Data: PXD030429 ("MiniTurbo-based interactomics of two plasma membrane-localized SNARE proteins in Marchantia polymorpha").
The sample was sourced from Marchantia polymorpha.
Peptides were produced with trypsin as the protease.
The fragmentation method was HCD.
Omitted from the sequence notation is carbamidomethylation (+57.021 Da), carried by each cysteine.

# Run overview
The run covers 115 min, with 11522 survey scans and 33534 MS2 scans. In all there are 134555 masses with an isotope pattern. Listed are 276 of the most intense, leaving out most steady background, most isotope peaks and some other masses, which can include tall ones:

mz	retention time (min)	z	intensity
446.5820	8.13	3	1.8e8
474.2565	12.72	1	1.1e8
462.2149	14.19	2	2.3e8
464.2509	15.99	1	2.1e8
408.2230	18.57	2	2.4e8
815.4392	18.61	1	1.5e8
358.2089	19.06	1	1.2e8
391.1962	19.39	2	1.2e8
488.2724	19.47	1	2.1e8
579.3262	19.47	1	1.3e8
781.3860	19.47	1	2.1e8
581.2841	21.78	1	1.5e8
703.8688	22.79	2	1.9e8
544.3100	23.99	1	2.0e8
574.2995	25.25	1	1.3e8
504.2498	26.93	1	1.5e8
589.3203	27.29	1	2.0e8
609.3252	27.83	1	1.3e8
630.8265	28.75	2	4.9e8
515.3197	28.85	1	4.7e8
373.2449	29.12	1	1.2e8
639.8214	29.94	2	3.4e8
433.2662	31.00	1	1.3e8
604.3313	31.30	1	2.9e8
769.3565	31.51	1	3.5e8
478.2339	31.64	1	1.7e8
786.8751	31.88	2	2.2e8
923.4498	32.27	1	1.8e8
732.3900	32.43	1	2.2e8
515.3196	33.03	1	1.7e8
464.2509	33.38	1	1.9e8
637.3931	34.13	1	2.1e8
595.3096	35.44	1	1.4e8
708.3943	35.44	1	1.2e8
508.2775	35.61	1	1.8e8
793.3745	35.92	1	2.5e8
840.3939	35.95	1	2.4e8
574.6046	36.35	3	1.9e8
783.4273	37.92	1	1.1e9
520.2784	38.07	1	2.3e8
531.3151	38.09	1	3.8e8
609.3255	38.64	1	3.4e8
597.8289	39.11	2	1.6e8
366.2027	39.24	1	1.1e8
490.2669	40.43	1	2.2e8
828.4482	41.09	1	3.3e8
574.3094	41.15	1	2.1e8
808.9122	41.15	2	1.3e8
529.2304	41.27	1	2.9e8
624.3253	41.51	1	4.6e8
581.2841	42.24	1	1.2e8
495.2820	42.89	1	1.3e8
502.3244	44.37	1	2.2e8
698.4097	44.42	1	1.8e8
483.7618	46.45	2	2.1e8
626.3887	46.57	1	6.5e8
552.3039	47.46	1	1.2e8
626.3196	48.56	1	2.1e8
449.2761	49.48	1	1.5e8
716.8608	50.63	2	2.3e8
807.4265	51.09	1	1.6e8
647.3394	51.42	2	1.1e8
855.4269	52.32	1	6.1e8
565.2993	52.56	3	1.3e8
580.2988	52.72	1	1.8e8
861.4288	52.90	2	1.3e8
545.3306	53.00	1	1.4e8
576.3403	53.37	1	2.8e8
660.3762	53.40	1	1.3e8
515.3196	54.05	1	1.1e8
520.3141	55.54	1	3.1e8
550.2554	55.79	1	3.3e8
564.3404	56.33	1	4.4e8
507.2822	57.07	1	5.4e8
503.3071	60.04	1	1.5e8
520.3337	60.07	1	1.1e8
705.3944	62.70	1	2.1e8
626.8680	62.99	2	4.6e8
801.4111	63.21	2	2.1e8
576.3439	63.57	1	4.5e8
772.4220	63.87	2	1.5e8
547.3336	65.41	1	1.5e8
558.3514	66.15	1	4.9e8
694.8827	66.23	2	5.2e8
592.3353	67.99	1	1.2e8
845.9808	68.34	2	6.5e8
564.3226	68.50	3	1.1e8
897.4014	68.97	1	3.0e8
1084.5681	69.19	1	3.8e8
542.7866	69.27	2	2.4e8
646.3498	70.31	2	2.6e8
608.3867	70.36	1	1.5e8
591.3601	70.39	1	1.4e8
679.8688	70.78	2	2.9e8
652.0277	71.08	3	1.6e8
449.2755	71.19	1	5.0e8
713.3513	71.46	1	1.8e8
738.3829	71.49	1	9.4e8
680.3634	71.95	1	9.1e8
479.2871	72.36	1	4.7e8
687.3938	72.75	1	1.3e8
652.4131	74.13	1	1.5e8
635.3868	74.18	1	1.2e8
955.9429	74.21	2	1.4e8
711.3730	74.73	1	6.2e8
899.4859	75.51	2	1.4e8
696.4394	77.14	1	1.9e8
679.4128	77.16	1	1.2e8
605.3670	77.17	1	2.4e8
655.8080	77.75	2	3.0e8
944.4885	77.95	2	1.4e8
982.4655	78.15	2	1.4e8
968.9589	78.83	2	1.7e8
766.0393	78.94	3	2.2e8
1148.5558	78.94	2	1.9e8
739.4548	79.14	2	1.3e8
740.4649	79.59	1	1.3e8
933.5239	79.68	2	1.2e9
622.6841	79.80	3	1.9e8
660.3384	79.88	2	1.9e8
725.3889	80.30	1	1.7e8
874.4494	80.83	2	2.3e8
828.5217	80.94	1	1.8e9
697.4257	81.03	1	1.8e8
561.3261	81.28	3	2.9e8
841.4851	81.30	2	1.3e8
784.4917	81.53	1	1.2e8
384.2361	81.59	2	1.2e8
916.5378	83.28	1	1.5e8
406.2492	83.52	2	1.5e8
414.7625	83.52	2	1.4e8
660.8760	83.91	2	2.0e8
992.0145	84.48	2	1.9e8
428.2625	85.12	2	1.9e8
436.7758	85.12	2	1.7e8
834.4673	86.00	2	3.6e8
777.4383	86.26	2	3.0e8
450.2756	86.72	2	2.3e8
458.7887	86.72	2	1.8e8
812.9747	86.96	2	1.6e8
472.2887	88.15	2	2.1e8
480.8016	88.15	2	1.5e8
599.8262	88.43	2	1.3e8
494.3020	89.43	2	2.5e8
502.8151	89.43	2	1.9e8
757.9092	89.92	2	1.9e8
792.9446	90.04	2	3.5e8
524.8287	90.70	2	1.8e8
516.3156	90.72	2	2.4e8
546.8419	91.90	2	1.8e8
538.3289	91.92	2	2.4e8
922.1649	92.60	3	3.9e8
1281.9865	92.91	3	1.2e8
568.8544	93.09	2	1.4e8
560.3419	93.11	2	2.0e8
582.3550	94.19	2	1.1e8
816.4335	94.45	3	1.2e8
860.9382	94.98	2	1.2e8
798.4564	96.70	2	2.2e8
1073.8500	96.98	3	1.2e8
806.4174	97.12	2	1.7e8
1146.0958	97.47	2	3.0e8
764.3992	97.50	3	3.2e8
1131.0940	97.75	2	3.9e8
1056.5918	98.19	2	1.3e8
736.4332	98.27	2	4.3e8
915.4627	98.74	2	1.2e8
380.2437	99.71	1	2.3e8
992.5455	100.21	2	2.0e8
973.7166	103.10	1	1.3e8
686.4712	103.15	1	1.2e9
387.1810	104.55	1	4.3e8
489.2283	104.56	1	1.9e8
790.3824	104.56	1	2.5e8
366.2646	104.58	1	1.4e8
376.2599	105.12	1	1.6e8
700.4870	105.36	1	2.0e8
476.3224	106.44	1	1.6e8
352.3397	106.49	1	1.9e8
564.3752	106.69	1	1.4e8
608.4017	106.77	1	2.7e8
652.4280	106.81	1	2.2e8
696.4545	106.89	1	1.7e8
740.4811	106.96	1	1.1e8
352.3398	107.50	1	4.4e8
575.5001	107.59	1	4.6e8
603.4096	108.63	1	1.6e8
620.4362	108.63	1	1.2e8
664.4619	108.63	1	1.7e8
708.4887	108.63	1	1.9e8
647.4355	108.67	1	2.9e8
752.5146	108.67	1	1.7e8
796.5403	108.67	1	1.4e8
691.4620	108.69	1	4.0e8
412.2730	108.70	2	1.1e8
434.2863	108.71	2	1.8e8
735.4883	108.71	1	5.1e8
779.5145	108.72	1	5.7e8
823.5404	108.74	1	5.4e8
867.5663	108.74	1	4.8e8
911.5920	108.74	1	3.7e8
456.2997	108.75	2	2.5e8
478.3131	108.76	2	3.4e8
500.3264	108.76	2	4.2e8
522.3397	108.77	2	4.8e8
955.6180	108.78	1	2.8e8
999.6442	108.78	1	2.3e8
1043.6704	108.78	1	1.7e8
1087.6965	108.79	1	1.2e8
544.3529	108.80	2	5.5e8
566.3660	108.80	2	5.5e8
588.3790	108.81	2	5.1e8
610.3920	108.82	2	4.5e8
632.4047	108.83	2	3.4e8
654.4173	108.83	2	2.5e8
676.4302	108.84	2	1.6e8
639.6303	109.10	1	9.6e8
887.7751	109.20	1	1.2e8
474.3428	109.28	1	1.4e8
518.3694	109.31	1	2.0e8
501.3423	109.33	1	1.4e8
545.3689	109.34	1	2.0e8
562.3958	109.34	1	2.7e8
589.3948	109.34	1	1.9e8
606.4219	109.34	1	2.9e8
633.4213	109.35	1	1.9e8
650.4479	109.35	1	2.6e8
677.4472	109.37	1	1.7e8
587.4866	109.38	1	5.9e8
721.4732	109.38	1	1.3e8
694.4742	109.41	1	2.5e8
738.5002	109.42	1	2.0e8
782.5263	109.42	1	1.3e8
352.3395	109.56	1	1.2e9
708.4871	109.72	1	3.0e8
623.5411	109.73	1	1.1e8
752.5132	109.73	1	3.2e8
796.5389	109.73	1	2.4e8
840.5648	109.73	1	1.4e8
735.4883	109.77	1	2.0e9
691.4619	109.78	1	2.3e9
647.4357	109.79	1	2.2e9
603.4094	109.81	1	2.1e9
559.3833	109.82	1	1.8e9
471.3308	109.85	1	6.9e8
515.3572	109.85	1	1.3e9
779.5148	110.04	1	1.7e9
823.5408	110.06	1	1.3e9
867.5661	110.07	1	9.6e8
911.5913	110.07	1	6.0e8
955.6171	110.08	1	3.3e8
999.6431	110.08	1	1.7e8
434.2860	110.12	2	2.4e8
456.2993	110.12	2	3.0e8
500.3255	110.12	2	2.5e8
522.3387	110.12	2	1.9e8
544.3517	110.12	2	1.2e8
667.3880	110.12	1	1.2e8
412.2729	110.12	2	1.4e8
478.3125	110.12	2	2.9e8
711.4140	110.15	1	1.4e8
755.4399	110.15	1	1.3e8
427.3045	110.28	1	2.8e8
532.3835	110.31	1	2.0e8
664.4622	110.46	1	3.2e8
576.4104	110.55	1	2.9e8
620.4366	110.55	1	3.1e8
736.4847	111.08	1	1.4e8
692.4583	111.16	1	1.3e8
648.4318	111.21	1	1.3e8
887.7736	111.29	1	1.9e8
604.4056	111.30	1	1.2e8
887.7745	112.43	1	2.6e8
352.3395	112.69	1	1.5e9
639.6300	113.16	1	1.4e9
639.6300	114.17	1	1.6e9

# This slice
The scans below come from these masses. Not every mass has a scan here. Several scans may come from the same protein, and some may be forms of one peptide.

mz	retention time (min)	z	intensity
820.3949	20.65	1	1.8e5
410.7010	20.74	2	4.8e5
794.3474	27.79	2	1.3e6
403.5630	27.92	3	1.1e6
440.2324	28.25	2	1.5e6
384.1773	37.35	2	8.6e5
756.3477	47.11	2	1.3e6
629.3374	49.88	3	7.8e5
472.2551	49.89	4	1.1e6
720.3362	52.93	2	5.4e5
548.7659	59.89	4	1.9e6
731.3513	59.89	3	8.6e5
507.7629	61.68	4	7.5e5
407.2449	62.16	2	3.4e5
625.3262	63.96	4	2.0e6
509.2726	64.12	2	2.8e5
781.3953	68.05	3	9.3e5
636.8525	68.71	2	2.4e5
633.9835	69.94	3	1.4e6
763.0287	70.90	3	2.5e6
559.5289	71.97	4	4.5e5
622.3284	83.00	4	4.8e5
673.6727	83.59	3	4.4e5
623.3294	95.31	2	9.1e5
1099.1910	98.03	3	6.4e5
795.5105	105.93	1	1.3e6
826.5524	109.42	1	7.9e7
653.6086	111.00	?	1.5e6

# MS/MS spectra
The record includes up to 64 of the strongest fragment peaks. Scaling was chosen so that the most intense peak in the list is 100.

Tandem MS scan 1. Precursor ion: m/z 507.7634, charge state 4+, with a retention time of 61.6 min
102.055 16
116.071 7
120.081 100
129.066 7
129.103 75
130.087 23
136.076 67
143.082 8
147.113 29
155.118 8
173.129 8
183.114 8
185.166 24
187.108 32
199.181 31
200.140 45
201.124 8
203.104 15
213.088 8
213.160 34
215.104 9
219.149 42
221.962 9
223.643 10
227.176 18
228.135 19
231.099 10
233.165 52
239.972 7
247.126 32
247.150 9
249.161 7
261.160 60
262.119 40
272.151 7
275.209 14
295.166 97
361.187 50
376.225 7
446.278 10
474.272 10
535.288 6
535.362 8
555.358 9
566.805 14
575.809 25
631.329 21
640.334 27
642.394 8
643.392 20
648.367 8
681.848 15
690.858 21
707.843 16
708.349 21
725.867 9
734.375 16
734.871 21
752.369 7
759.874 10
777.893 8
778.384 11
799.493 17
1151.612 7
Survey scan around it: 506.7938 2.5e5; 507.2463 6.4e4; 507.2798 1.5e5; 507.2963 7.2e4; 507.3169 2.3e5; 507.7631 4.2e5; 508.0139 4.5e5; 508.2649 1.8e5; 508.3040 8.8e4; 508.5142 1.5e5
Best match: VFNISSTEEDNEKFLKK
Conf.: very strong, 99%
Source protein: ABC transporter domain-containing protein (AXG93_673s1320, A0A176WKS9)
Fragment ions:
  120.081 immonium F
  129.103 y1-H2O+
  361.187 b3+
  219.149 a2+
  147.113 y1+
  640.334 y10++
  575.809 y9++
  130.087 y1-NH3+
  734.871 y12++ M+1
  690.858 y11++
  631.329 y10-H2O++
  102.055 immonium E
  734.375 y12++
  681.848 y11-H2O++
  566.805 y9-H2O++
  275.209 y2+
  474.272 b4+
  446.278 a4+
  725.867 y12-NH3++
  535.362 y4+
  777.893 y13++

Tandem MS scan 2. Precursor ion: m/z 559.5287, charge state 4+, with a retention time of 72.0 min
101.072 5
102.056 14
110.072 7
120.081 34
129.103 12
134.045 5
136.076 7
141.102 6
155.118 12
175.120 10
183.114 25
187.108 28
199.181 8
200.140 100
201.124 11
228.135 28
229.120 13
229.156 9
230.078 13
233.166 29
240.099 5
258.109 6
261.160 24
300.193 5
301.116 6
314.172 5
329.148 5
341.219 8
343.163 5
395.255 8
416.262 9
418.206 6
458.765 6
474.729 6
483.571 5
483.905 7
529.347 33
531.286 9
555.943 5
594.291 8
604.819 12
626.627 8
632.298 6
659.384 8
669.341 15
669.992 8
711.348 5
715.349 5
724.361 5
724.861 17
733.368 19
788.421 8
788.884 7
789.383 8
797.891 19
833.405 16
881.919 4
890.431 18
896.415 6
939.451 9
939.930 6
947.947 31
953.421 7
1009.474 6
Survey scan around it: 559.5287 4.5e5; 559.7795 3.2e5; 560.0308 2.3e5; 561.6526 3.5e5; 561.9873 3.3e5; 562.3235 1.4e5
Best match: NLIDNAEQEYEKEKLNER
Conf.: very strong, 99%
Source protein: RuBisCO large subunit-binding protein subunit beta, chloroplastic (AXG93_3040s1370, A0A176VZV5)
Fragment ions:
  200.140 a2+
  947.947 y15++
  228.135 b2+
  733.368 y11++
  797.891 y12++
  890.431 y14++
  724.861 y11-NH3++
  833.405 y13++
  669.341 y10++
  102.056 immonium E
  229.120 internal ID
  230.078 internal DN
  604.819 y9++
  201.124 internal ID-CO
  175.120 y1+
  531.286 y4+
  788.421 y6+
  789.383 y12-NH3++
  669.992 y16+++
  659.384 y5+
  341.219 b3+
  136.076 immonium Y
  788.884 y12-H2O++
  418.206 y3+
  458.765 y7++
  632.298 y15+++
  301.116 internal DNA
  258.109 internal EQ
  724.361 y11-H2O++
  329.148 internal AEQ
  555.943 y13+++
  343.163 internal IDN
  240.099 internal EQ-H2O
  101.072 immonium Q
  881.919 y14-NH3++

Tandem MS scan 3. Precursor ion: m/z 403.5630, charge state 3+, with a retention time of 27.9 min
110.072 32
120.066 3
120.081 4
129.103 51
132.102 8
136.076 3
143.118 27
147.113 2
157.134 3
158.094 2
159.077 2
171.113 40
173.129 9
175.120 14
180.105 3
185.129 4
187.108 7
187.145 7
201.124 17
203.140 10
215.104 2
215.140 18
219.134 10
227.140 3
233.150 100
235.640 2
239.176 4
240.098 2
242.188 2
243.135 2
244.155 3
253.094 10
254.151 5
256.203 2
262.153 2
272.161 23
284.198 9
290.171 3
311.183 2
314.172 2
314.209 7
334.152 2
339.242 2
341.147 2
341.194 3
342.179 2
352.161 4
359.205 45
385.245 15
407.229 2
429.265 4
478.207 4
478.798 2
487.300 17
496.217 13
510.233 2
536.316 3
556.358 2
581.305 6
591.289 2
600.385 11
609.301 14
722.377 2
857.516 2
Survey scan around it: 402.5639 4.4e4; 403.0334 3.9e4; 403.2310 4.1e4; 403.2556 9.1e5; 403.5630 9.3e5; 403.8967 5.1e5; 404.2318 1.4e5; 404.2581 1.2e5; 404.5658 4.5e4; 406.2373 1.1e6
Best match: HDVSGIIKPSR
Conf.: very strong, 99%
Source protein: ABC transporter domain-containing protein (AXG93_673s1320, A0A176WKS9)
Fragment ions:
  359.205 y3+
  110.072 immonium H
  487.300 y4+
  609.301 b6+
  175.120 y1+
  496.217 b5+
  600.385 y5+
  253.094 b2+
  284.198 internal GII
  581.305 a6+
  478.207 b5-H2O+
  352.161 b3+
  429.265 y8++
  180.105 y3++
  341.194 y3-H2O+
  536.316 y10++
  244.155 y4++
  857.516 y8+
  342.179 y3-NH3+
  722.377 b7+
  339.242 internal IKP
  235.640 y4-NH3++
  334.152 b3-H2O+
  478.798 y9++
  158.094 y1-NH3+
  262.153 y2+
  591.289 b6-H2O+

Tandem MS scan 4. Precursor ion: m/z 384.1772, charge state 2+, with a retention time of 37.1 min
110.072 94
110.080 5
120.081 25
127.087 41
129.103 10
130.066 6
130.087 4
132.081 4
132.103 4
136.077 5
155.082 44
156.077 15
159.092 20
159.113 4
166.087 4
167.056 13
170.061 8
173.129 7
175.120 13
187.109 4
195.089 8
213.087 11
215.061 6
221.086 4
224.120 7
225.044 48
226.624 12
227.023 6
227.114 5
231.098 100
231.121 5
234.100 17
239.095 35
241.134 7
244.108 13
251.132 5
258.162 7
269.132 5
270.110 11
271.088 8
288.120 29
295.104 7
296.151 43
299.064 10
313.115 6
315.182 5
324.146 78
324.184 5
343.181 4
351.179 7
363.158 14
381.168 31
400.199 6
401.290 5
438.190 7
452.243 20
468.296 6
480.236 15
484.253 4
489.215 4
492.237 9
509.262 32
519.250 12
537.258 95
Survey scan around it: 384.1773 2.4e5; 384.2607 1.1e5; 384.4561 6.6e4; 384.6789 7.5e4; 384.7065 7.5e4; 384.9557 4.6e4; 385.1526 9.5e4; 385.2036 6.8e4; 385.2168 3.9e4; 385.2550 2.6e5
Best match: HWGVGPD
Conf.: moderate, 80%
Source protein: ABC transporter domain-containing protein (AXG93_673s1320, A0A176WKS9), if the peptide is right
Fragment ions:
  231.098 y2+
  537.258 b5+
  110.072 immonium H
  324.146 b2+
  155.082 internal GP
  296.151 a2+
  127.087 internal GP-CO
  509.262 a5+
  381.168 b3+
  288.120 y3+
  452.243 a4+
  159.092 immonium W
  480.236 b4+
  363.158 b3-H2O+
  244.108 internal WG
  519.250 b5-H2O+
  213.087 y2-H2O+
  270.110 y3-H2O+
  400.199 internal WGVG
  269.132 b5++

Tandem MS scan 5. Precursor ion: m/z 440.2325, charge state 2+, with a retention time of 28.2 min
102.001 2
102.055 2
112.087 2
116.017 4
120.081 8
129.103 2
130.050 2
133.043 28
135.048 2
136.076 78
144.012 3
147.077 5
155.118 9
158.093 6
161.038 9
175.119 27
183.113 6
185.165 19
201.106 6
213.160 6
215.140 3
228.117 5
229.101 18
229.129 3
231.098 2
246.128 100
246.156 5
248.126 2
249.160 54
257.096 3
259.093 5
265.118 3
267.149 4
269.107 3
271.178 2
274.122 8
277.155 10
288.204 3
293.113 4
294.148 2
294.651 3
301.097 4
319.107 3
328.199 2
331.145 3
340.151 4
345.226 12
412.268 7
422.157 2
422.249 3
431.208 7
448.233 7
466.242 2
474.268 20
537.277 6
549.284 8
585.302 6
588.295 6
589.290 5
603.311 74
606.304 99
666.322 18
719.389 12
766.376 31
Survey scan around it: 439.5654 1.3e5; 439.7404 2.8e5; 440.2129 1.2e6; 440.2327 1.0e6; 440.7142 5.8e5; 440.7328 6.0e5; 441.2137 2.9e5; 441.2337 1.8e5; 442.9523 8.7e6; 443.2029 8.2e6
Best match: LYEGEIR
Conf.: moderate, 80%
Source protein: Uncharacterized protein (AXG93_3040s1270, A0A176VZU1), if the peptide is right
Fragment ions:
  136.076 immonium Y
  603.311 y5+
  249.160 a2+
  766.376 y6+
  175.119 y1+
  474.268 y4+
  277.155 b2+
  585.302 y5-H2O+
  158.093 y1-NH3+
  288.204 y2+
  112.087 immonium R-NH3
  102.055 immonium E
  271.178 y2-NH3+

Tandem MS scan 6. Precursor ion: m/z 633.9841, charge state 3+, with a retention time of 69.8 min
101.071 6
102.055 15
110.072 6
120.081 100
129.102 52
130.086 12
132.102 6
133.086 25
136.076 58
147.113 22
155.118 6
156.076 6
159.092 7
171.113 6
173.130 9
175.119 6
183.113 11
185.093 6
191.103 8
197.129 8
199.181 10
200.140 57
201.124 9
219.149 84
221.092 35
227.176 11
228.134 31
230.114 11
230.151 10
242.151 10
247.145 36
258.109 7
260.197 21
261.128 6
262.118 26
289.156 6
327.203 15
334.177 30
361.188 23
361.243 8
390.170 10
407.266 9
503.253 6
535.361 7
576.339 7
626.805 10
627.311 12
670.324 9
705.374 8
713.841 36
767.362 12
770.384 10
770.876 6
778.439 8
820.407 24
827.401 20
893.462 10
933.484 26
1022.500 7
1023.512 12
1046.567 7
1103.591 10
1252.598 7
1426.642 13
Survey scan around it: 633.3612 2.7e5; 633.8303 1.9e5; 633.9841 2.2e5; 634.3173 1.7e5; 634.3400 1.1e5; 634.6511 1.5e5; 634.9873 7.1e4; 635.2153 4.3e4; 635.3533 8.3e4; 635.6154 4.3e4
Compared with scan 1, this peptide measures about 128.09 Da lighter. Recurring here: scan 1's b3+ and y1+. Shifted by that mass, divided by the ion's charge: scan 1's y4+ to 407.266 (y3+ here), y11++ to 626.805 (y10++ here), y12++ to 670.324 (y11++ here), y13++ to 713.841 (y12++ here).
Best match: VFNISSTEEDNEKFLK
Conf.: very strong, 99%
Source protein: ABC transporter domain-containing protein (AXG93_673s1320, A0A176WKS9)
Fragment ions:
  120.081 immonium F
  219.149 a2+
  200.140 internal NI-CO
  129.102 y1-H2O+
  247.145 b2+
  713.841 y12++
  228.134 internal NI
  262.118 internal FN
  361.188 b3+
  147.113 y1+
  260.197 y2+
  827.401 y14++
  102.055 immonium E
  130.086 y1-NH3+
  627.311 y10++ M+1
  183.113 internal IS-H2O
  626.805 y10++
  770.384 y13++
  893.462 y7+
  173.130 internal IS-CO
  670.324 y11++
  407.266 y3+
  201.124 internal IS
  778.439 y6+
  535.361 y4+
  1022.500 y8+
  1252.598 y10+
  503.253 y8-NH3++

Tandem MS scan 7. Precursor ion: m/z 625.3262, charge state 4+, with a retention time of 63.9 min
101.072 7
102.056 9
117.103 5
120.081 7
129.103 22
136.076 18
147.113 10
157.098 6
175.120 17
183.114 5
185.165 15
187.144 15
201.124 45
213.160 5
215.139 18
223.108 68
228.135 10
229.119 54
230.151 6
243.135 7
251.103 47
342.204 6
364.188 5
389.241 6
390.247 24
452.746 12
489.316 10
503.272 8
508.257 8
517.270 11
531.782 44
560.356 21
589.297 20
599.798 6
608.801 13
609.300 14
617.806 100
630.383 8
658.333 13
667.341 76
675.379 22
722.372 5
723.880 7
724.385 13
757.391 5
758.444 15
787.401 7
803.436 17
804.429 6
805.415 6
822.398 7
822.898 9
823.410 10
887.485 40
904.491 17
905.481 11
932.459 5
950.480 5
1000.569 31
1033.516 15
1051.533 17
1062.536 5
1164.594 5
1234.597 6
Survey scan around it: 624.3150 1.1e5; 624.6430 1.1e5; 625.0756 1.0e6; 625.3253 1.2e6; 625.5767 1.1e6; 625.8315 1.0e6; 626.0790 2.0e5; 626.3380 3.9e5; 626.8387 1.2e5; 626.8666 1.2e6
Best match: VELTKDYTTIVGDGTTQDAVSKR isolated at M+1
Conf.: very strong, 99%
Source protein: RuBisCO large subunit-binding protein subunit beta, chloroplastic (AXG93_3040s1370, A0A176VZV5)
Fragment ions:
  617.806 y12++
  667.341 y13++
  229.119 b2+
  201.124 a2+
  531.782 y10++
  390.247 y3+
  675.379 y6+
  129.103 internal VG-CO
  560.356 y5+
  589.297 y11++
  136.076 immonium Y
  215.139 internal LT
  1051.533 b9+
  904.491 y8+
  803.436 y7+
  175.120 y1+
  185.165 internal IV-CO
  1033.516 b9-H2O+
  187.144 internal LT-CO
  609.300 y12-NH3++
  608.801 y12-H2O++
  724.385 y14++ M+1
  658.333 y13-H2O++
  452.746 y8++
  517.270 b9-H2O++
  489.316 y4+
  102.056 immonium E
  503.272 y9++
  101.072 immonium Q
  723.880 y14++
  243.135 internal EL
  1234.597 y12+
  342.204 b3+
  157.098 internal VG
  230.151 internal TK
  213.160 internal IV
  932.459 b8-H2O+
  950.480 b8+

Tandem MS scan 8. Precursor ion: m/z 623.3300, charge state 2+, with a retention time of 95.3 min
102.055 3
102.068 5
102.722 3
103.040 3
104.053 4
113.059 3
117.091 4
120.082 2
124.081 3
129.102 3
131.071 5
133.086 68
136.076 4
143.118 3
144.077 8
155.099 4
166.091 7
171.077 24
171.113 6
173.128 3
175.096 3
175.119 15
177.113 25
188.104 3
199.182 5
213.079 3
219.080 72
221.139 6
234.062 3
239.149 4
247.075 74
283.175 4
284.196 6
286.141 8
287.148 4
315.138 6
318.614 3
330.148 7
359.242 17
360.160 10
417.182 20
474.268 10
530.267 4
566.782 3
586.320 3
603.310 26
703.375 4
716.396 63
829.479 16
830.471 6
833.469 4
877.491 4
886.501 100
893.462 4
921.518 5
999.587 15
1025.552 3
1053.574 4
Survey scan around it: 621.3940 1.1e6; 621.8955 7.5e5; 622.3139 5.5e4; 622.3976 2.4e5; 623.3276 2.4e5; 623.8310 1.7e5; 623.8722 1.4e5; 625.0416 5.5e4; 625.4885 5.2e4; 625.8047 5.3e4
Best match: DMIGILEDAIR
Conf.: very strong, 99%
Source protein: RuBisCO large subunit-binding protein subunit beta, chloroplastic (AXG93_3040s1370, A0A176VZV5)
Fragment ions:
  886.501 y8+
  247.075 b2+
  219.080 a2+
  716.396 y6+
  603.310 y5+
  417.182 b4+
  359.242 y3+
  829.479 y7+
  999.587 y9+
  175.119 y1+
  360.160 b3+
  474.268 y4+
  284.196 internal IGI
  171.113 internal IG
  104.053 immonium M
  530.267 b5+
  102.055 immonium E
  143.118 internal IG-CO

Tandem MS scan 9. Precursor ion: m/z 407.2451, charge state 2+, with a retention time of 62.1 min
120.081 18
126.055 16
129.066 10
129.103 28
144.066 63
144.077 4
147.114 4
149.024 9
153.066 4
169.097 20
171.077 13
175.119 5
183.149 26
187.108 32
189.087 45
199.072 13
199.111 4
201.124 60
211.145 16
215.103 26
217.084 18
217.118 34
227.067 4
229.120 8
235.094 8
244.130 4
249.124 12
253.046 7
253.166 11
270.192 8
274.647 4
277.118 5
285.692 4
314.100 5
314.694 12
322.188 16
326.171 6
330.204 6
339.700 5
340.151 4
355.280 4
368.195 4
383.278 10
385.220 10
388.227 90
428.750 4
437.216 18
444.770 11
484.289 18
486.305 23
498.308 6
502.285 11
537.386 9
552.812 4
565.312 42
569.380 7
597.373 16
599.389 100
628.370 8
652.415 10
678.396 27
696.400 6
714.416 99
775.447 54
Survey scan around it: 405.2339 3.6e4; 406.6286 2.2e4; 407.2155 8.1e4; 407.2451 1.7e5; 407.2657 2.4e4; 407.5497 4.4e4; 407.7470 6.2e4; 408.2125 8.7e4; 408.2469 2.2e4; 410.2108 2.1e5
Best match: VDIRLPT
Conf.: very strong, 98%
Source protein: ABC transporter domain-containing protein (AXG93_673s1320, A0A176WKS9)
Fragment ions:
  599.389 y5+
  714.416 y6+
  217.118 y2+
  187.108 a2+
  215.103 b2+
  486.305 y4+
  484.289 b4+
  597.373 b5+
  385.220 internal DIR
  383.278 internal IRL
  569.380 a5+
  330.204 y3+
  498.308 internal DIRL
  696.400 y6-H2O+
  199.111 y2-H2O+

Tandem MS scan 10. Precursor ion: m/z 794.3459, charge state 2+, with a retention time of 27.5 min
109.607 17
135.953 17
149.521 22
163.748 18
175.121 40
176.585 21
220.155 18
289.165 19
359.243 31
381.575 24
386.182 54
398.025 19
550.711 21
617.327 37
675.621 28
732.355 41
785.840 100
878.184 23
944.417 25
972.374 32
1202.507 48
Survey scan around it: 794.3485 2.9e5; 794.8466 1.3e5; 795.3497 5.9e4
Best match: RGGDEEPDDEEALR
Conf.: very strong, 99%
Source protein: ABC transporter domain-containing protein (AXG93_673s1320, A0A176WKS9)
Fragment ions:
  785.840 p-NH3++
  386.182 b4+
  1202.507 y10+
  732.355 y6+
  175.121 y1+
  617.327 y5+
  359.243 y3+
  944.417 y8+
  550.711 b10++

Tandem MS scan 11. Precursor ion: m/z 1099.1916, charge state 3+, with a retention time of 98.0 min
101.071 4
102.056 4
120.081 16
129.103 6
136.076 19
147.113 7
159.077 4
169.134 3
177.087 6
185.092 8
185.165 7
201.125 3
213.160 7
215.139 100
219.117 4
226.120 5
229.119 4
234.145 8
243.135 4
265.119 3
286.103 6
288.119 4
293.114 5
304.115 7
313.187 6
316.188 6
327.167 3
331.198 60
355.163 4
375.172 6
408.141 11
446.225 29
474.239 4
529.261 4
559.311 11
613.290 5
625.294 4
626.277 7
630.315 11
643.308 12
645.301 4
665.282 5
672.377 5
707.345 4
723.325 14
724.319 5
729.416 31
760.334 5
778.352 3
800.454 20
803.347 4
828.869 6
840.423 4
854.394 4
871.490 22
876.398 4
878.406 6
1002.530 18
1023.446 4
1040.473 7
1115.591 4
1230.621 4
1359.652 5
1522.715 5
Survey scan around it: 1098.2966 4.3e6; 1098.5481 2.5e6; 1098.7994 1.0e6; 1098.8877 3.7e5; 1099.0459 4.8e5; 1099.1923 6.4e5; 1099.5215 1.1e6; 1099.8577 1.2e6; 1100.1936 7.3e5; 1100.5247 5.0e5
Best match: VLSNDNPNWGYNAATGVYEDLMAAGIIDPSK
Conf.: very strong, 99%
Source protein: RuBisCO large subunit-binding protein subunit beta, chloroplastic (AXG93_3040s1370, A0A176VZV5)
Fragment ions:
  331.198 y3+
  729.416 y7+
  446.225 y4+
  871.490 y9+
  800.454 y8+
  136.076 immonium Y
  1002.530 y10+
  723.325 b7-NH3+
  643.308 b6+
  559.311 y5+
  408.141 internal YED
  234.145 y2+
  185.092 internal PS
  1040.473 b9+
  185.165 a2+
  213.160 b2+
  147.113 y1+
  626.277 b6-NH3+
  129.103 y1-H2O+
  313.187 y3-H2O+
  293.114 internal YE
  625.294 b6-H2O+
  529.261 b5+
  854.394 b8+
  102.056 immonium E
  229.119 internal DL
  159.077 internal TG
  1023.446 b9-NH3+
  201.125 internal LS
  265.119 internal YE-CO

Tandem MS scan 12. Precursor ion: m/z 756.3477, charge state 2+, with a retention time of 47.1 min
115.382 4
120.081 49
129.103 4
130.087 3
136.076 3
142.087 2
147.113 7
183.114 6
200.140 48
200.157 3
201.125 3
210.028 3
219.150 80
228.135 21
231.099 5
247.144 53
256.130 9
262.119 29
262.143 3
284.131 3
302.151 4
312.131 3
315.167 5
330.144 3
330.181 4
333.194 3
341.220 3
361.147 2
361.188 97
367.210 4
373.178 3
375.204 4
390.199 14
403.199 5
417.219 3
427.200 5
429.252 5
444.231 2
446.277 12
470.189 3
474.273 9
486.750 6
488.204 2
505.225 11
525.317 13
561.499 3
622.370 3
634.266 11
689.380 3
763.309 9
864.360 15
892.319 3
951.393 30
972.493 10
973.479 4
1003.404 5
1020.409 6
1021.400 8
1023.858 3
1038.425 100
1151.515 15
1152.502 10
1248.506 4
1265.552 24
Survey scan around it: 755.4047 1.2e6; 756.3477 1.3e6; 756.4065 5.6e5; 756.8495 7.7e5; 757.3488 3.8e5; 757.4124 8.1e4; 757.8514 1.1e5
Compared with scan 6, the neutral mass is about 388.25 Da lighter. Shared peaks include scan 6's b2+, b3+ and y1+. Moved by the same mass: scan 6's y6+ to 390.199 (y3+ here), y7+ to 505.225 (y4+ here), y10+ to 864.360 (y7+ here).
Best match: VFNISSTEEDNEK
Conf.: very strong, 99%
Source protein: ABC transporter domain-containing protein (AXG93_673s1320, A0A176WKS9)
Fragment ions:
  1038.425 y9+
  361.188 b3+
  219.150 a2+
  247.144 b2+
  120.081 immonium F
  200.140 internal NI-CO
  951.393 y8+
  262.119 internal FN
  1265.552 y11+
  228.135 internal NI
  864.360 y7+
  1151.515 y10+
  390.199 y3+
  446.277 a4+
  505.225 y4+
  634.266 y5+
  474.273 b4+
  763.309 y6+
  1021.400 y9-NH3+
  147.113 y1+
  183.114 internal IS-H2O
  1020.409 y9-H2O+
  315.167 internal NIS
  231.099 internal TE
  129.103 y1-H2O+
  375.204 internal FNI
  333.194 a3+
  130.087 y1-NH3+
  201.125 internal IS
  488.204 y4-NH3+

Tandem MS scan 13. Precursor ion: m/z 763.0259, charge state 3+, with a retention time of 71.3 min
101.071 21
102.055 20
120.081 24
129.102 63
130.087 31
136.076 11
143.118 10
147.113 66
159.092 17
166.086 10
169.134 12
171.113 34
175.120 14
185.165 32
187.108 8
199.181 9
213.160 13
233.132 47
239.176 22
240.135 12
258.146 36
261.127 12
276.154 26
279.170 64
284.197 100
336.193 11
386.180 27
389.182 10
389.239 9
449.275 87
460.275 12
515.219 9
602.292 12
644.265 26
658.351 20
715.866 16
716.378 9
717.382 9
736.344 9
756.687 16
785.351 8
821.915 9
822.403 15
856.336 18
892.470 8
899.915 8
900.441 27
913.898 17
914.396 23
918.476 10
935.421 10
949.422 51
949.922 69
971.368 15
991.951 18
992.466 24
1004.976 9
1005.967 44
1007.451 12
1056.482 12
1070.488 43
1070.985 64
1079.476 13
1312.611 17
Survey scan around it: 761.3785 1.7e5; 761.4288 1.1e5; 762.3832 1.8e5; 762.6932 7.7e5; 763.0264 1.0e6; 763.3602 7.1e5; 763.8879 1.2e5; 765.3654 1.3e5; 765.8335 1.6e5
Best match: RGGDEEPDDEEALRWAALEK isolated at M+1
Conf.: very strong, 99%
Source protein: ABC transporter domain-containing protein (AXG93_673s1320, A0A176WKS9)
Fragment ions:
  949.922 b17++ M+1
  147.113 y1+
  1070.985 b19++ M+1
  129.102 y1-H2O+
  949.422 b17++
  1005.967 b18++
  1070.488 b19++
  258.146 y2-H2O+
  130.087 y1-NH3+
  386.180 b4+
  644.265 b6+
  276.154 y2+
  914.396 b16++ M+1
  102.055 immonium E
  658.351 y11++
  856.336 b8+
  159.092 immonium W
  913.898 b16++
  756.687 p-H2O+++
  715.866 y12++
  971.368 b9+
  1056.482 y19-H2O++
  460.275 y4+
  717.382 y6+
  389.239 y3+
  515.219 b5+
  821.915 y14++
  785.351 b14++

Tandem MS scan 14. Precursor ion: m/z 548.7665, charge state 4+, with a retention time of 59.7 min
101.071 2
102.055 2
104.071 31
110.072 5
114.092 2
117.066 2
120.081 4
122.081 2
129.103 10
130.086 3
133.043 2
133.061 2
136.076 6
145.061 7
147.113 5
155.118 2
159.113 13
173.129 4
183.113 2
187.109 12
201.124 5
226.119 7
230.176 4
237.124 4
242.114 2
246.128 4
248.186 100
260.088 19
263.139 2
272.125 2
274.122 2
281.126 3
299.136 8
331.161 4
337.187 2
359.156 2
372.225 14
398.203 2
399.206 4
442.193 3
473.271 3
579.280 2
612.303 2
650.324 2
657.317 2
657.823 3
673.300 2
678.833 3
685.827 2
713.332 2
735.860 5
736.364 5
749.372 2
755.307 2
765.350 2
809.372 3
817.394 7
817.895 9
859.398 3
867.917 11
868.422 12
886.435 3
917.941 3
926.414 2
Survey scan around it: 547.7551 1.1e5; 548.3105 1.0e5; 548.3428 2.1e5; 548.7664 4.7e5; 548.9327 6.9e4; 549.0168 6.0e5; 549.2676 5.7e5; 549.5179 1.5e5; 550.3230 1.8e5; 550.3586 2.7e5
Best match: VSGDVTYNGHYLHEFTPQK
Conf.: very strong, 99%
Source protein: ABC transporter domain-containing protein (AXG93_673s1320, A0A176WKS9)
Fragment ions:
  260.088 internal SGD
  372.225 y3+
  159.113 a2+
  868.422 y7-H2O+
  187.109 b2+
  867.917 y14++
  129.103 y1-H2O+
  817.895 y13++ M+1
  226.119 b3-H2O+
  817.394 y13++
  136.076 immonium Y
  110.072 immonium H
  736.364 y12++ M+1
  735.860 y12++
  147.113 y1+
  331.161 a4+
  120.081 immonium F
  130.086 y1-NH3+
  473.271 y4+
  678.833 y11++
  859.398 y14-NH3++
  886.435 y7+
  272.125 internal GDV
  102.055 immonium E
  359.156 b4+
  749.372 y6+
  650.324 y10++
  713.332 b13-H2O++
  101.071 immonium Q

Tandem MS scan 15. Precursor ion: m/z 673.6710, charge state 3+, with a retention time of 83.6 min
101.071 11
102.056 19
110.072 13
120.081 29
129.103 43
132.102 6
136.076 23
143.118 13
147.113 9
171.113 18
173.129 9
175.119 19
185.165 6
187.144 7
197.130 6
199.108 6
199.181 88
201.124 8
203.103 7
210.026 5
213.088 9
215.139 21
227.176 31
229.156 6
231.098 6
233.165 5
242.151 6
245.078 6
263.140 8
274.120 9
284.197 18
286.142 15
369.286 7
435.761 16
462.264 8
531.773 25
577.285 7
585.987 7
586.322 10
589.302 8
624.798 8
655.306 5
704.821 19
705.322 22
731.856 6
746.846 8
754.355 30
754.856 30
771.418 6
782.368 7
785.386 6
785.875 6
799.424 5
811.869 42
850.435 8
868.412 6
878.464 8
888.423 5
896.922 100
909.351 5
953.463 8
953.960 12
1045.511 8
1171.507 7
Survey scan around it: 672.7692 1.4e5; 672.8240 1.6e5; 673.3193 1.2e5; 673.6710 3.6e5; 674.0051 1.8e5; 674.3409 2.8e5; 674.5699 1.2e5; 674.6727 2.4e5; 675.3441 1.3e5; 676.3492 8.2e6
Best match: LLGLDVCADTLVGDDMRR
Conf.: very strong, 99%
Source protein: a variant or close relative of ABC transporter domain-containing protein (AXG93_673s1320, A0A176WKS9)
Fragment ions:
  896.922 y16++
  199.181 a2+
  811.869 y14++
  227.176 b2+
  754.856 y13++ M+1
  754.355 y13++
  531.773 y9++
  705.322 y12++ M+1
  215.139 internal TL
  704.821 y12++
  175.119 y1+
  284.197 b3+
  171.113 internal LG
  286.142 internal GLD
  143.118 internal LG-CO
  953.960 y17++ M+1
  1045.511 y9-NH3+
  953.463 y17++
  462.264 y3+
  187.144 internal TL-CO
  577.285 y4+
  868.412 y15++
  197.130 internal TL-H2O

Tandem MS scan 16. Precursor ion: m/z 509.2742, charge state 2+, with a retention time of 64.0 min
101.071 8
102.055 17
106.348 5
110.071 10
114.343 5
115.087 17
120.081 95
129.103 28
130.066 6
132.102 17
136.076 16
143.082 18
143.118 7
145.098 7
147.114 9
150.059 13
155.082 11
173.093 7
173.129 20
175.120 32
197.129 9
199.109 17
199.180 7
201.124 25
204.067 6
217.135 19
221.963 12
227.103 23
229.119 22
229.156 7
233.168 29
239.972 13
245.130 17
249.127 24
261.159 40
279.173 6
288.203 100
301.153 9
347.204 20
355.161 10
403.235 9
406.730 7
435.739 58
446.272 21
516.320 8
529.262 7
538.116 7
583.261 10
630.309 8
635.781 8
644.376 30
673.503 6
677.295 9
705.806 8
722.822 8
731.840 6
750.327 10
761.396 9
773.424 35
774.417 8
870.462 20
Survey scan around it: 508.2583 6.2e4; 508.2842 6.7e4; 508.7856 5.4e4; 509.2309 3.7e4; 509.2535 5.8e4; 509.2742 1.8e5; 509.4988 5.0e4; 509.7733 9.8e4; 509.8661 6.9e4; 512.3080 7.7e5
Best match: FPEQLDLR
Conf.: very strong, 99%
Source protein: ABC transporter domain-containing protein (AXG93_673s1320, A0A176WKS9)
Fragment ions:
  288.203 y2+
  120.081 immonium F
  435.739 y7++
  773.424 y6+
  175.120 y1+
  644.376 y5+
  870.462 y7+
  217.135 a2+
  102.055 immonium E
  245.130 b2+
  355.161 internal PEQ
  403.235 y3+
  516.320 y4+
  101.071 immonium Q

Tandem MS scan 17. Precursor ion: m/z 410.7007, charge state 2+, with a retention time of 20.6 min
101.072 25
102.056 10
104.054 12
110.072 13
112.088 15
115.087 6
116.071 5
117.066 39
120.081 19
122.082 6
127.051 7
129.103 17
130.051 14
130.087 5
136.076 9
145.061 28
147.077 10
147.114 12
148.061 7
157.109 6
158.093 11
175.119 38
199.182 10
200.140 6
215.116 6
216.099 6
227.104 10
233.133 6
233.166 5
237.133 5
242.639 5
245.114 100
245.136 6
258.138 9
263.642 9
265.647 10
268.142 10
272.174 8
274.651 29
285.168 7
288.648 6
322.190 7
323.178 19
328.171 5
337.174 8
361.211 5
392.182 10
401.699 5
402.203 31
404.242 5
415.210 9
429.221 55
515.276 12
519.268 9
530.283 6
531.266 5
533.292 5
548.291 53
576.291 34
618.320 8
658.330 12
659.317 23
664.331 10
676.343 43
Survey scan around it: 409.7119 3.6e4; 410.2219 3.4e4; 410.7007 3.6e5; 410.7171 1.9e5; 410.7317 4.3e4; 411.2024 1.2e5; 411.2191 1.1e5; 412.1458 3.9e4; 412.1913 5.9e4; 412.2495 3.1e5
Best match: GSQRFPE
Conf.: strong, 95%
Source protein: ABC transporter domain-containing protein (AXG93_673s1320, A0A176WKS9)
Fragment ions:
  245.114 y2+
  429.221 b4+
  548.291 a5+
  676.343 y5+
  117.066 a2+
  576.291 b5+
  145.061 b2+
  101.072 immonium Q
  659.317 y5-NH3+
  120.081 immonium F
  112.088 immonium R-NH3
  130.051 y1-H2O+
  658.330 y5-H2O+
  102.056 immonium E
  227.104 y2-H2O+
  392.182 y3+
  519.268 internal SQRF
  337.174 b6++
  127.051 b2-H2O+
  285.168 internal QR
  148.061 y1+
  216.099 internal SQ
  288.648 b5++
  215.116 b4++
  328.171 b6-H2O++
  401.699 p-H2O++

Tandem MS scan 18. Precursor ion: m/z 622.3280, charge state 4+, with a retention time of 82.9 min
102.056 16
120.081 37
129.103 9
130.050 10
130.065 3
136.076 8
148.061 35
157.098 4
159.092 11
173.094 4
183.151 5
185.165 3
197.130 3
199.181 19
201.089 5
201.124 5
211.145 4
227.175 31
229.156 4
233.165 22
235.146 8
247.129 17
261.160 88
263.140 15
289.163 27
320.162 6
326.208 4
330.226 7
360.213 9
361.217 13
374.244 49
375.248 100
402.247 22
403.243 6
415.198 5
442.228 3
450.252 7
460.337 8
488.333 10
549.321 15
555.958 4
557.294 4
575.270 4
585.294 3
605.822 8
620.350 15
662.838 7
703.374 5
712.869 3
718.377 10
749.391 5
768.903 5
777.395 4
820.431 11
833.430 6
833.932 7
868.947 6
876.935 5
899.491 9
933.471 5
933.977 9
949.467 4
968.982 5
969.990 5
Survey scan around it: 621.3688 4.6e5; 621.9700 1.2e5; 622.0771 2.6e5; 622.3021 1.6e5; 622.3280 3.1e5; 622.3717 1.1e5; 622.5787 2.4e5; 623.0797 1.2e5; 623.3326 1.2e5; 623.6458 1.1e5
Best match: LPTVEVRYDHLNVEAEAFIGGR isolated at M+1
Conf.: strong, 90%
Source protein: ABC transporter domain-containing protein (AXG93_673s1320, A0A176WKS9)
Fragment ions:
  120.081 immonium F
  289.163 y3+
  402.247 y4+
  102.056 immonium E
  549.321 y5+
  620.350 y6+
  820.431 y8+
  933.977 b16++ M+1
  605.822 b10++
  136.076 immonium Y
  833.932 b14++ M+1
  868.947 b15++
  833.430 b14++
  749.391 y7+
  933.471 b16++
  768.903 b13++
  183.151 a2+
  968.982 b17++
  555.958 b14+++
  949.467 y9+
  211.145 b2+

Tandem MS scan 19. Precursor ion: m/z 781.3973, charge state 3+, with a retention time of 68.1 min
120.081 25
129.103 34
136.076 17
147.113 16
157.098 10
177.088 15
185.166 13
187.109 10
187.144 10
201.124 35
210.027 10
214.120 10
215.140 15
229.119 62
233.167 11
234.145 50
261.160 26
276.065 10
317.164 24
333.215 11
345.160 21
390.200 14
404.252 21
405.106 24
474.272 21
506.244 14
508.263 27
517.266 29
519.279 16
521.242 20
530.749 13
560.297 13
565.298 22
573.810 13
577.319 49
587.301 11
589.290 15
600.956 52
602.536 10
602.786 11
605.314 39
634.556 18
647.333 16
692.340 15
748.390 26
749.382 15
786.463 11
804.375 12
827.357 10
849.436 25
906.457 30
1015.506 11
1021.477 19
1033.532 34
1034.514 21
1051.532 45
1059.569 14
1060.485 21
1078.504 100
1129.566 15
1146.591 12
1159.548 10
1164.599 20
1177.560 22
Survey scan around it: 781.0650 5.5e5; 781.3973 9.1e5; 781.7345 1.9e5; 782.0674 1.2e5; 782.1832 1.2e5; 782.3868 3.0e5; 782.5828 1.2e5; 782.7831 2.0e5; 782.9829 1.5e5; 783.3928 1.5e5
Best match: VELTKDYTTIVGDGTTQDAVSK isolated at M+1
Conf.: very strong, 99%
Source protein: RuBisCO large subunit-binding protein subunit beta, chloroplastic (AXG93_3040s1370, A0A176VZV5)
Fragment ions:
  1078.504 y11+
  229.119 b2+
  234.145 y2+
  1051.532 b9+
  201.124 a2+
  129.103 y1-H2O+
  1033.532 b9-H2O+
  906.457 y9+
  517.266 b9-H2O++
  748.390 y7+
  849.436 b7+
  1177.560 y12+
  404.252 y4+
  1060.485 y11-H2O+
  1034.514 b9-NH3+
  1164.599 b10+
  1021.477 y10+
  136.076 immonium Y
  147.113 y1+
  519.279 y5+
  647.333 y6+
  215.140 internal LT
  589.290 y12++
  573.810 b10-H2O++
  530.749 y11-H2O++
  1146.591 b10-H2O+
  333.215 y3+
  187.109 internal VS
  157.098 internal VG
  187.144 internal LT-CO
  1159.548 y12-H2O+

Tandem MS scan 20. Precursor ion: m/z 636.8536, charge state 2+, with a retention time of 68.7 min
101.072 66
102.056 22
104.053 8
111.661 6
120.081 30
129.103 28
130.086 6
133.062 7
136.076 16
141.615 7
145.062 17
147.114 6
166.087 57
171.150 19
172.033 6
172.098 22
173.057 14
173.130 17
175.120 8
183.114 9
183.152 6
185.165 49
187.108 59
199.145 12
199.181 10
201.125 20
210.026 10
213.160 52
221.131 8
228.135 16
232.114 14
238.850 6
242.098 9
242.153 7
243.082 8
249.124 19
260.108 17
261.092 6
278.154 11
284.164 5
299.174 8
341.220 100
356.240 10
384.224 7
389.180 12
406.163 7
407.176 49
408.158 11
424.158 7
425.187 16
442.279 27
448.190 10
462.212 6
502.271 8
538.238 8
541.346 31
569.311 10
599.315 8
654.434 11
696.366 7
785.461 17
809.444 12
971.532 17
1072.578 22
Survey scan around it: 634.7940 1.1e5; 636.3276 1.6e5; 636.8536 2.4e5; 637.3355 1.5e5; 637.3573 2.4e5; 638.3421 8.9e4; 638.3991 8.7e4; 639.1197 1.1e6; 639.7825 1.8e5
Best match: VTTGEMIVGPLR
Conf.: very strong, 99%
Source protein: a variant or close relative of ABC transporter domain-containing protein (AXG93_673s1320, A0A176WKS9)
Fragment ions:
  541.346 y5+
  442.279 y4+
  1072.578 y10+
  102.056 immonium E
  201.125 b2+
  785.461 y7+
  971.532 y9+
  173.130 a2+
  654.434 y6+
  183.114 b2-H2O+
  175.120 y1+
  104.053 immonium M
  284.164 b3-H2O+

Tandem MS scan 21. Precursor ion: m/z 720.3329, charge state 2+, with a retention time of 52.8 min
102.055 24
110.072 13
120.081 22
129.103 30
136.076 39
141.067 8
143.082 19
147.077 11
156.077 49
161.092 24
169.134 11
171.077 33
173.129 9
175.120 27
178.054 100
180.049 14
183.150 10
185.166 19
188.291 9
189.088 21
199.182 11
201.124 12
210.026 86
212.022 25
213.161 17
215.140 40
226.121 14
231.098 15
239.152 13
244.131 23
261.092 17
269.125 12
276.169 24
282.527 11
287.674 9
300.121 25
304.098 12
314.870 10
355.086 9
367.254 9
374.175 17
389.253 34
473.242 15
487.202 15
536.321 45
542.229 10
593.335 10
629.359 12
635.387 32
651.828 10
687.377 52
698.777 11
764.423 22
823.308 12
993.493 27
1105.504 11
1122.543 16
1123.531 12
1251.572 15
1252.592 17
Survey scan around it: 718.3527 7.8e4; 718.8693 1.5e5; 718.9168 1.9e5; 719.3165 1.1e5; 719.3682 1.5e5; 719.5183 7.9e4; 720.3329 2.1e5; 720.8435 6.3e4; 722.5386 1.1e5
Best match: STEEDNEVFLTR
Conf.: strong, 90%
Source protein: a variant or close relative of ABC transporter domain-containing protein (AXG93_673s1320, A0A176WKS9)
Fragment ions:
  536.321 y4+
  389.253 y3+
  171.077 b2-H2O+
  635.387 y5+
  993.493 y8+
  175.120 y1+
  300.121 b3-H2O+
  161.092 a2+
  102.055 immonium E
  276.169 y2+
  120.081 immonium F
  764.423 y6+
  189.088 b2+
  1122.543 y9+
  1251.572 y10+
  1105.504 y9-NH3+

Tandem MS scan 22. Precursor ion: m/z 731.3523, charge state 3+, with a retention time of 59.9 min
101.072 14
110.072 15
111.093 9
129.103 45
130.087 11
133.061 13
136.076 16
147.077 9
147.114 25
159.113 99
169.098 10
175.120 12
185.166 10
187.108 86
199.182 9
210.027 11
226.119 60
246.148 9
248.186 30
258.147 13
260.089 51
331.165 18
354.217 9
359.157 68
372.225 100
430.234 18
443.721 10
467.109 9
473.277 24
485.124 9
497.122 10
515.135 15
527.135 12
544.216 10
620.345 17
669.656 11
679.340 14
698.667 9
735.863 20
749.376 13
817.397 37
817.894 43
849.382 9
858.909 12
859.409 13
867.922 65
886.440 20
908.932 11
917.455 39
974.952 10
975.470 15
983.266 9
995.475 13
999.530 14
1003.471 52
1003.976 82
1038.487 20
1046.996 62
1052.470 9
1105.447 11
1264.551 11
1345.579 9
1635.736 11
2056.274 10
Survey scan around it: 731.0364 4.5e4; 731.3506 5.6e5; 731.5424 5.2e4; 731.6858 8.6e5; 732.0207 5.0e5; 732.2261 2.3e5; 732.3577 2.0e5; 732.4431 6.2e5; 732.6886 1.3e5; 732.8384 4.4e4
Same neutral mass as scan 14, in a different charge state and at about the same time. The peaks in common include that scan's y1+, y3+, y4+, y6+, y7+, y12++, y13++ and y14++.
Best match: VSGDVTYNGHYLHEFTPQK
Conf.: very strong, 99%
Source protein: ABC transporter domain-containing protein (AXG93_673s1320, A0A176WKS9)
Fragment ions:
  372.225 y3+
  159.113 a2+
  187.108 b2+
  1003.976 y17++ M+1
  359.157 b4+
  867.922 y14++
  1046.996 y18++
  226.119 b3-H2O+
  1003.471 y17++
  260.089 internal SGD
  129.103 y1-H2O+
  817.894 y13++ M+1
  917.455 y15++
  817.397 y13++
  147.114 y1+
  473.277 y4+
  886.440 y7+
  1038.487 y18-NH3++
  735.863 y12++
  331.165 a4+
  620.345 y5+
  136.076 immonium Y
  110.072 immonium H
  101.072 immonium Q
  999.530 y8+
  859.409 y14-NH3++
  749.376 y6+
  258.147 y2-NH3+
  858.909 y14-H2O++
  130.087 y1-NH3+
  908.932 y15-NH3++
  443.721 y7++
  169.098 b2-H2O+
  974.952 y16++
  354.217 y3-H2O+

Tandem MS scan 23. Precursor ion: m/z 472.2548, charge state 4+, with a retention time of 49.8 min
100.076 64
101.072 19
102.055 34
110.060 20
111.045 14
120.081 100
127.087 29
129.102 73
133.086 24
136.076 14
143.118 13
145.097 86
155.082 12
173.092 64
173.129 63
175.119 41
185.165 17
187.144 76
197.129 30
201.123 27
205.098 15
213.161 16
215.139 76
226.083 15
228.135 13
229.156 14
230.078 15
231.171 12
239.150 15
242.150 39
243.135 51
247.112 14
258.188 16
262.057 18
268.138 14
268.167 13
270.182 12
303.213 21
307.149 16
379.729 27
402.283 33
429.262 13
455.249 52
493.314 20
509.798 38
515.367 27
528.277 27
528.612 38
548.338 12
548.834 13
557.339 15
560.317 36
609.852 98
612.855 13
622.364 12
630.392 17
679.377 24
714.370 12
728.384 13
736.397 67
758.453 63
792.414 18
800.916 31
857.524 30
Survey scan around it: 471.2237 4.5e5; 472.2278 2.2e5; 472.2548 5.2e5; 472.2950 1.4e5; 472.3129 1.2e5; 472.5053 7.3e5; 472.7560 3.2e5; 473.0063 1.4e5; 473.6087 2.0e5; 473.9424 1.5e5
Best match: ATLENDEQKVGADIVKR
Conf.: very strong, 99%
Source protein: RuBisCO large subunit-binding protein subunit beta, chloroplastic (AXG93_3040s1370, A0A176VZV5)
Fragment ions:
  145.097 a2+
  736.397 y13++
  173.092 b2+
  758.453 y7+
  175.119 y1+
  102.055 immonium E
  402.283 y3+
  800.916 y14++
  857.524 y8+
  515.367 y4+
  379.729 y7++
  679.377 y12++
  303.213 y2+
  493.314 y9++
  101.072 immonium Q
  792.414 b15++
  630.392 y5+
  258.188 y4++
  557.339 y10++
  548.834 y10-NH3++
  612.855 y11-H2O++
  228.135 internal VGA
  429.262 y8++
  268.167 b3-H2O+
  155.082 b2-H2O+
  548.338 y10-H2O++

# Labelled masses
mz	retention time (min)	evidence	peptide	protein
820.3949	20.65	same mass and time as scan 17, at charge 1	GSQRFPE	ABC transporter domain-containing protein (A0A176WKS9)
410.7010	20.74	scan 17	GSQRFPE	ABC transporter domain-containing protein (A0A176WKS9)
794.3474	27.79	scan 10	RGGDEEPDDEEALR	ABC transporter domain-containing protein (A0A176WKS9)
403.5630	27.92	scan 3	HDVSGIIKPSR	ABC transporter domain-containing protein (A0A176WKS9)
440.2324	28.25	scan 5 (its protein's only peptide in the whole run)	LYEGEIR (uncertain)	Uncharacterized protein (A0A176VZU1), if the peptide is right (rests on one peptide)
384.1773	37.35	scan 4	HWGVGPD (uncertain)	ABC transporter domain-containing protein (A0A176WKS9), if the peptide is right
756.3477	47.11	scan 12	VFNISSTEEDNEK	ABC transporter domain-containing protein (A0A176WKS9)
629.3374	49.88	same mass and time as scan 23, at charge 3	ATLENDEQKVGADIVKR	RuBisCO large subunit-binding protein subunit beta, chloroplastic (A0A176VZV5)
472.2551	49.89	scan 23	ATLENDEQKVGADIVKR	RuBisCO large subunit-binding protein subunit beta, chloroplastic (A0A176VZV5)
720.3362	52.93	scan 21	STEEDNEVFLTR	a variant or close relative of ABC transporter domain-containing protein (A0A176WKS9)
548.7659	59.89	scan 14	VSGDVTYNGHYLHEFTPQK	ABC transporter domain-containing protein (A0A176WKS9)
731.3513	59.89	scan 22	VSGDVTYNGHYLHEFTPQK	ABC transporter domain-containing protein (A0A176WKS9)
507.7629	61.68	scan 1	VFNISSTEEDNEKFLKK	ABC transporter domain-containing protein (A0A176WKS9)
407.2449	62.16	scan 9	VDIRLPT	ABC transporter domain-containing protein (A0A176WKS9)
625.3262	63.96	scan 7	VELTKDYTTIVGDGTTQDAVSKR isolated at M+1	RuBisCO large subunit-binding protein subunit beta, chloroplastic (A0A176VZV5)
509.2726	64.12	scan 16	FPEQLDLR	ABC transporter domain-containing protein (A0A176WKS9)
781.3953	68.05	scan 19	VELTKDYTTIVGDGTTQDAVSK isolated at M+1	RuBisCO large subunit-binding protein subunit beta, chloroplastic (A0A176VZV5)
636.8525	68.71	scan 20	VTTGEMIVGPLR	a variant or close relative of ABC transporter domain-containing protein (A0A176WKS9)
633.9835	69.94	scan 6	VFNISSTEEDNEKFLK	ABC transporter domain-containing protein (A0A176WKS9)
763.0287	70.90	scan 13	RGGDEEPDDEEALRWAALEK isolated at M+1	ABC transporter domain-containing protein (A0A176WKS9)
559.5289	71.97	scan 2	NLIDNAEQEYEKEKLNER	RuBisCO large subunit-binding protein subunit beta, chloroplastic (A0A176VZV5)
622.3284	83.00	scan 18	LPTVEVRYDHLNVEAEAFIGGR isolated at M+1	ABC transporter domain-containing protein (A0A176WKS9)
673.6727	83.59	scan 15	LLGLDVCADTLVGDDMRR	a variant or close relative of ABC transporter domain-containing protein (A0A176WKS9)
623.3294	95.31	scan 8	DMIGILEDAIR	RuBisCO large subunit-binding protein subunit beta, chloroplastic (A0A176VZV5)
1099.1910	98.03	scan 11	VLSNDNPNWGYNAATGVYEDLMAAGIIDPSK	RuBisCO large subunit-binding protein subunit beta, chloroplastic (A0A176VZV5)
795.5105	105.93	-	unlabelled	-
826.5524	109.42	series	probably a PEG-type polymer or detergent, one of a series with steps of C2H4O	-
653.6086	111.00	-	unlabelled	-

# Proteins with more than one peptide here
- Scans 1, 3, 6, 9, 10, 12, 13, 14, 15, 16, 17, 18, 20, 21 and 22: 14 peptides of ABC transporter domain-containing protein (AXG93_673s1320, A0A176WKS9) or of its close relatives. Scan 4 may belong here too.
- Scans 2, 7, 8, 11, 19 and 23: 6 peptides of RuBisCO large subunit-binding protein subunit beta, chloroplastic (AXG93_3040s1370, A0A176VZV5). These scans cover residues 299-309, 390-412, 418-435, 498-514 and 538-568 of its 613 residues.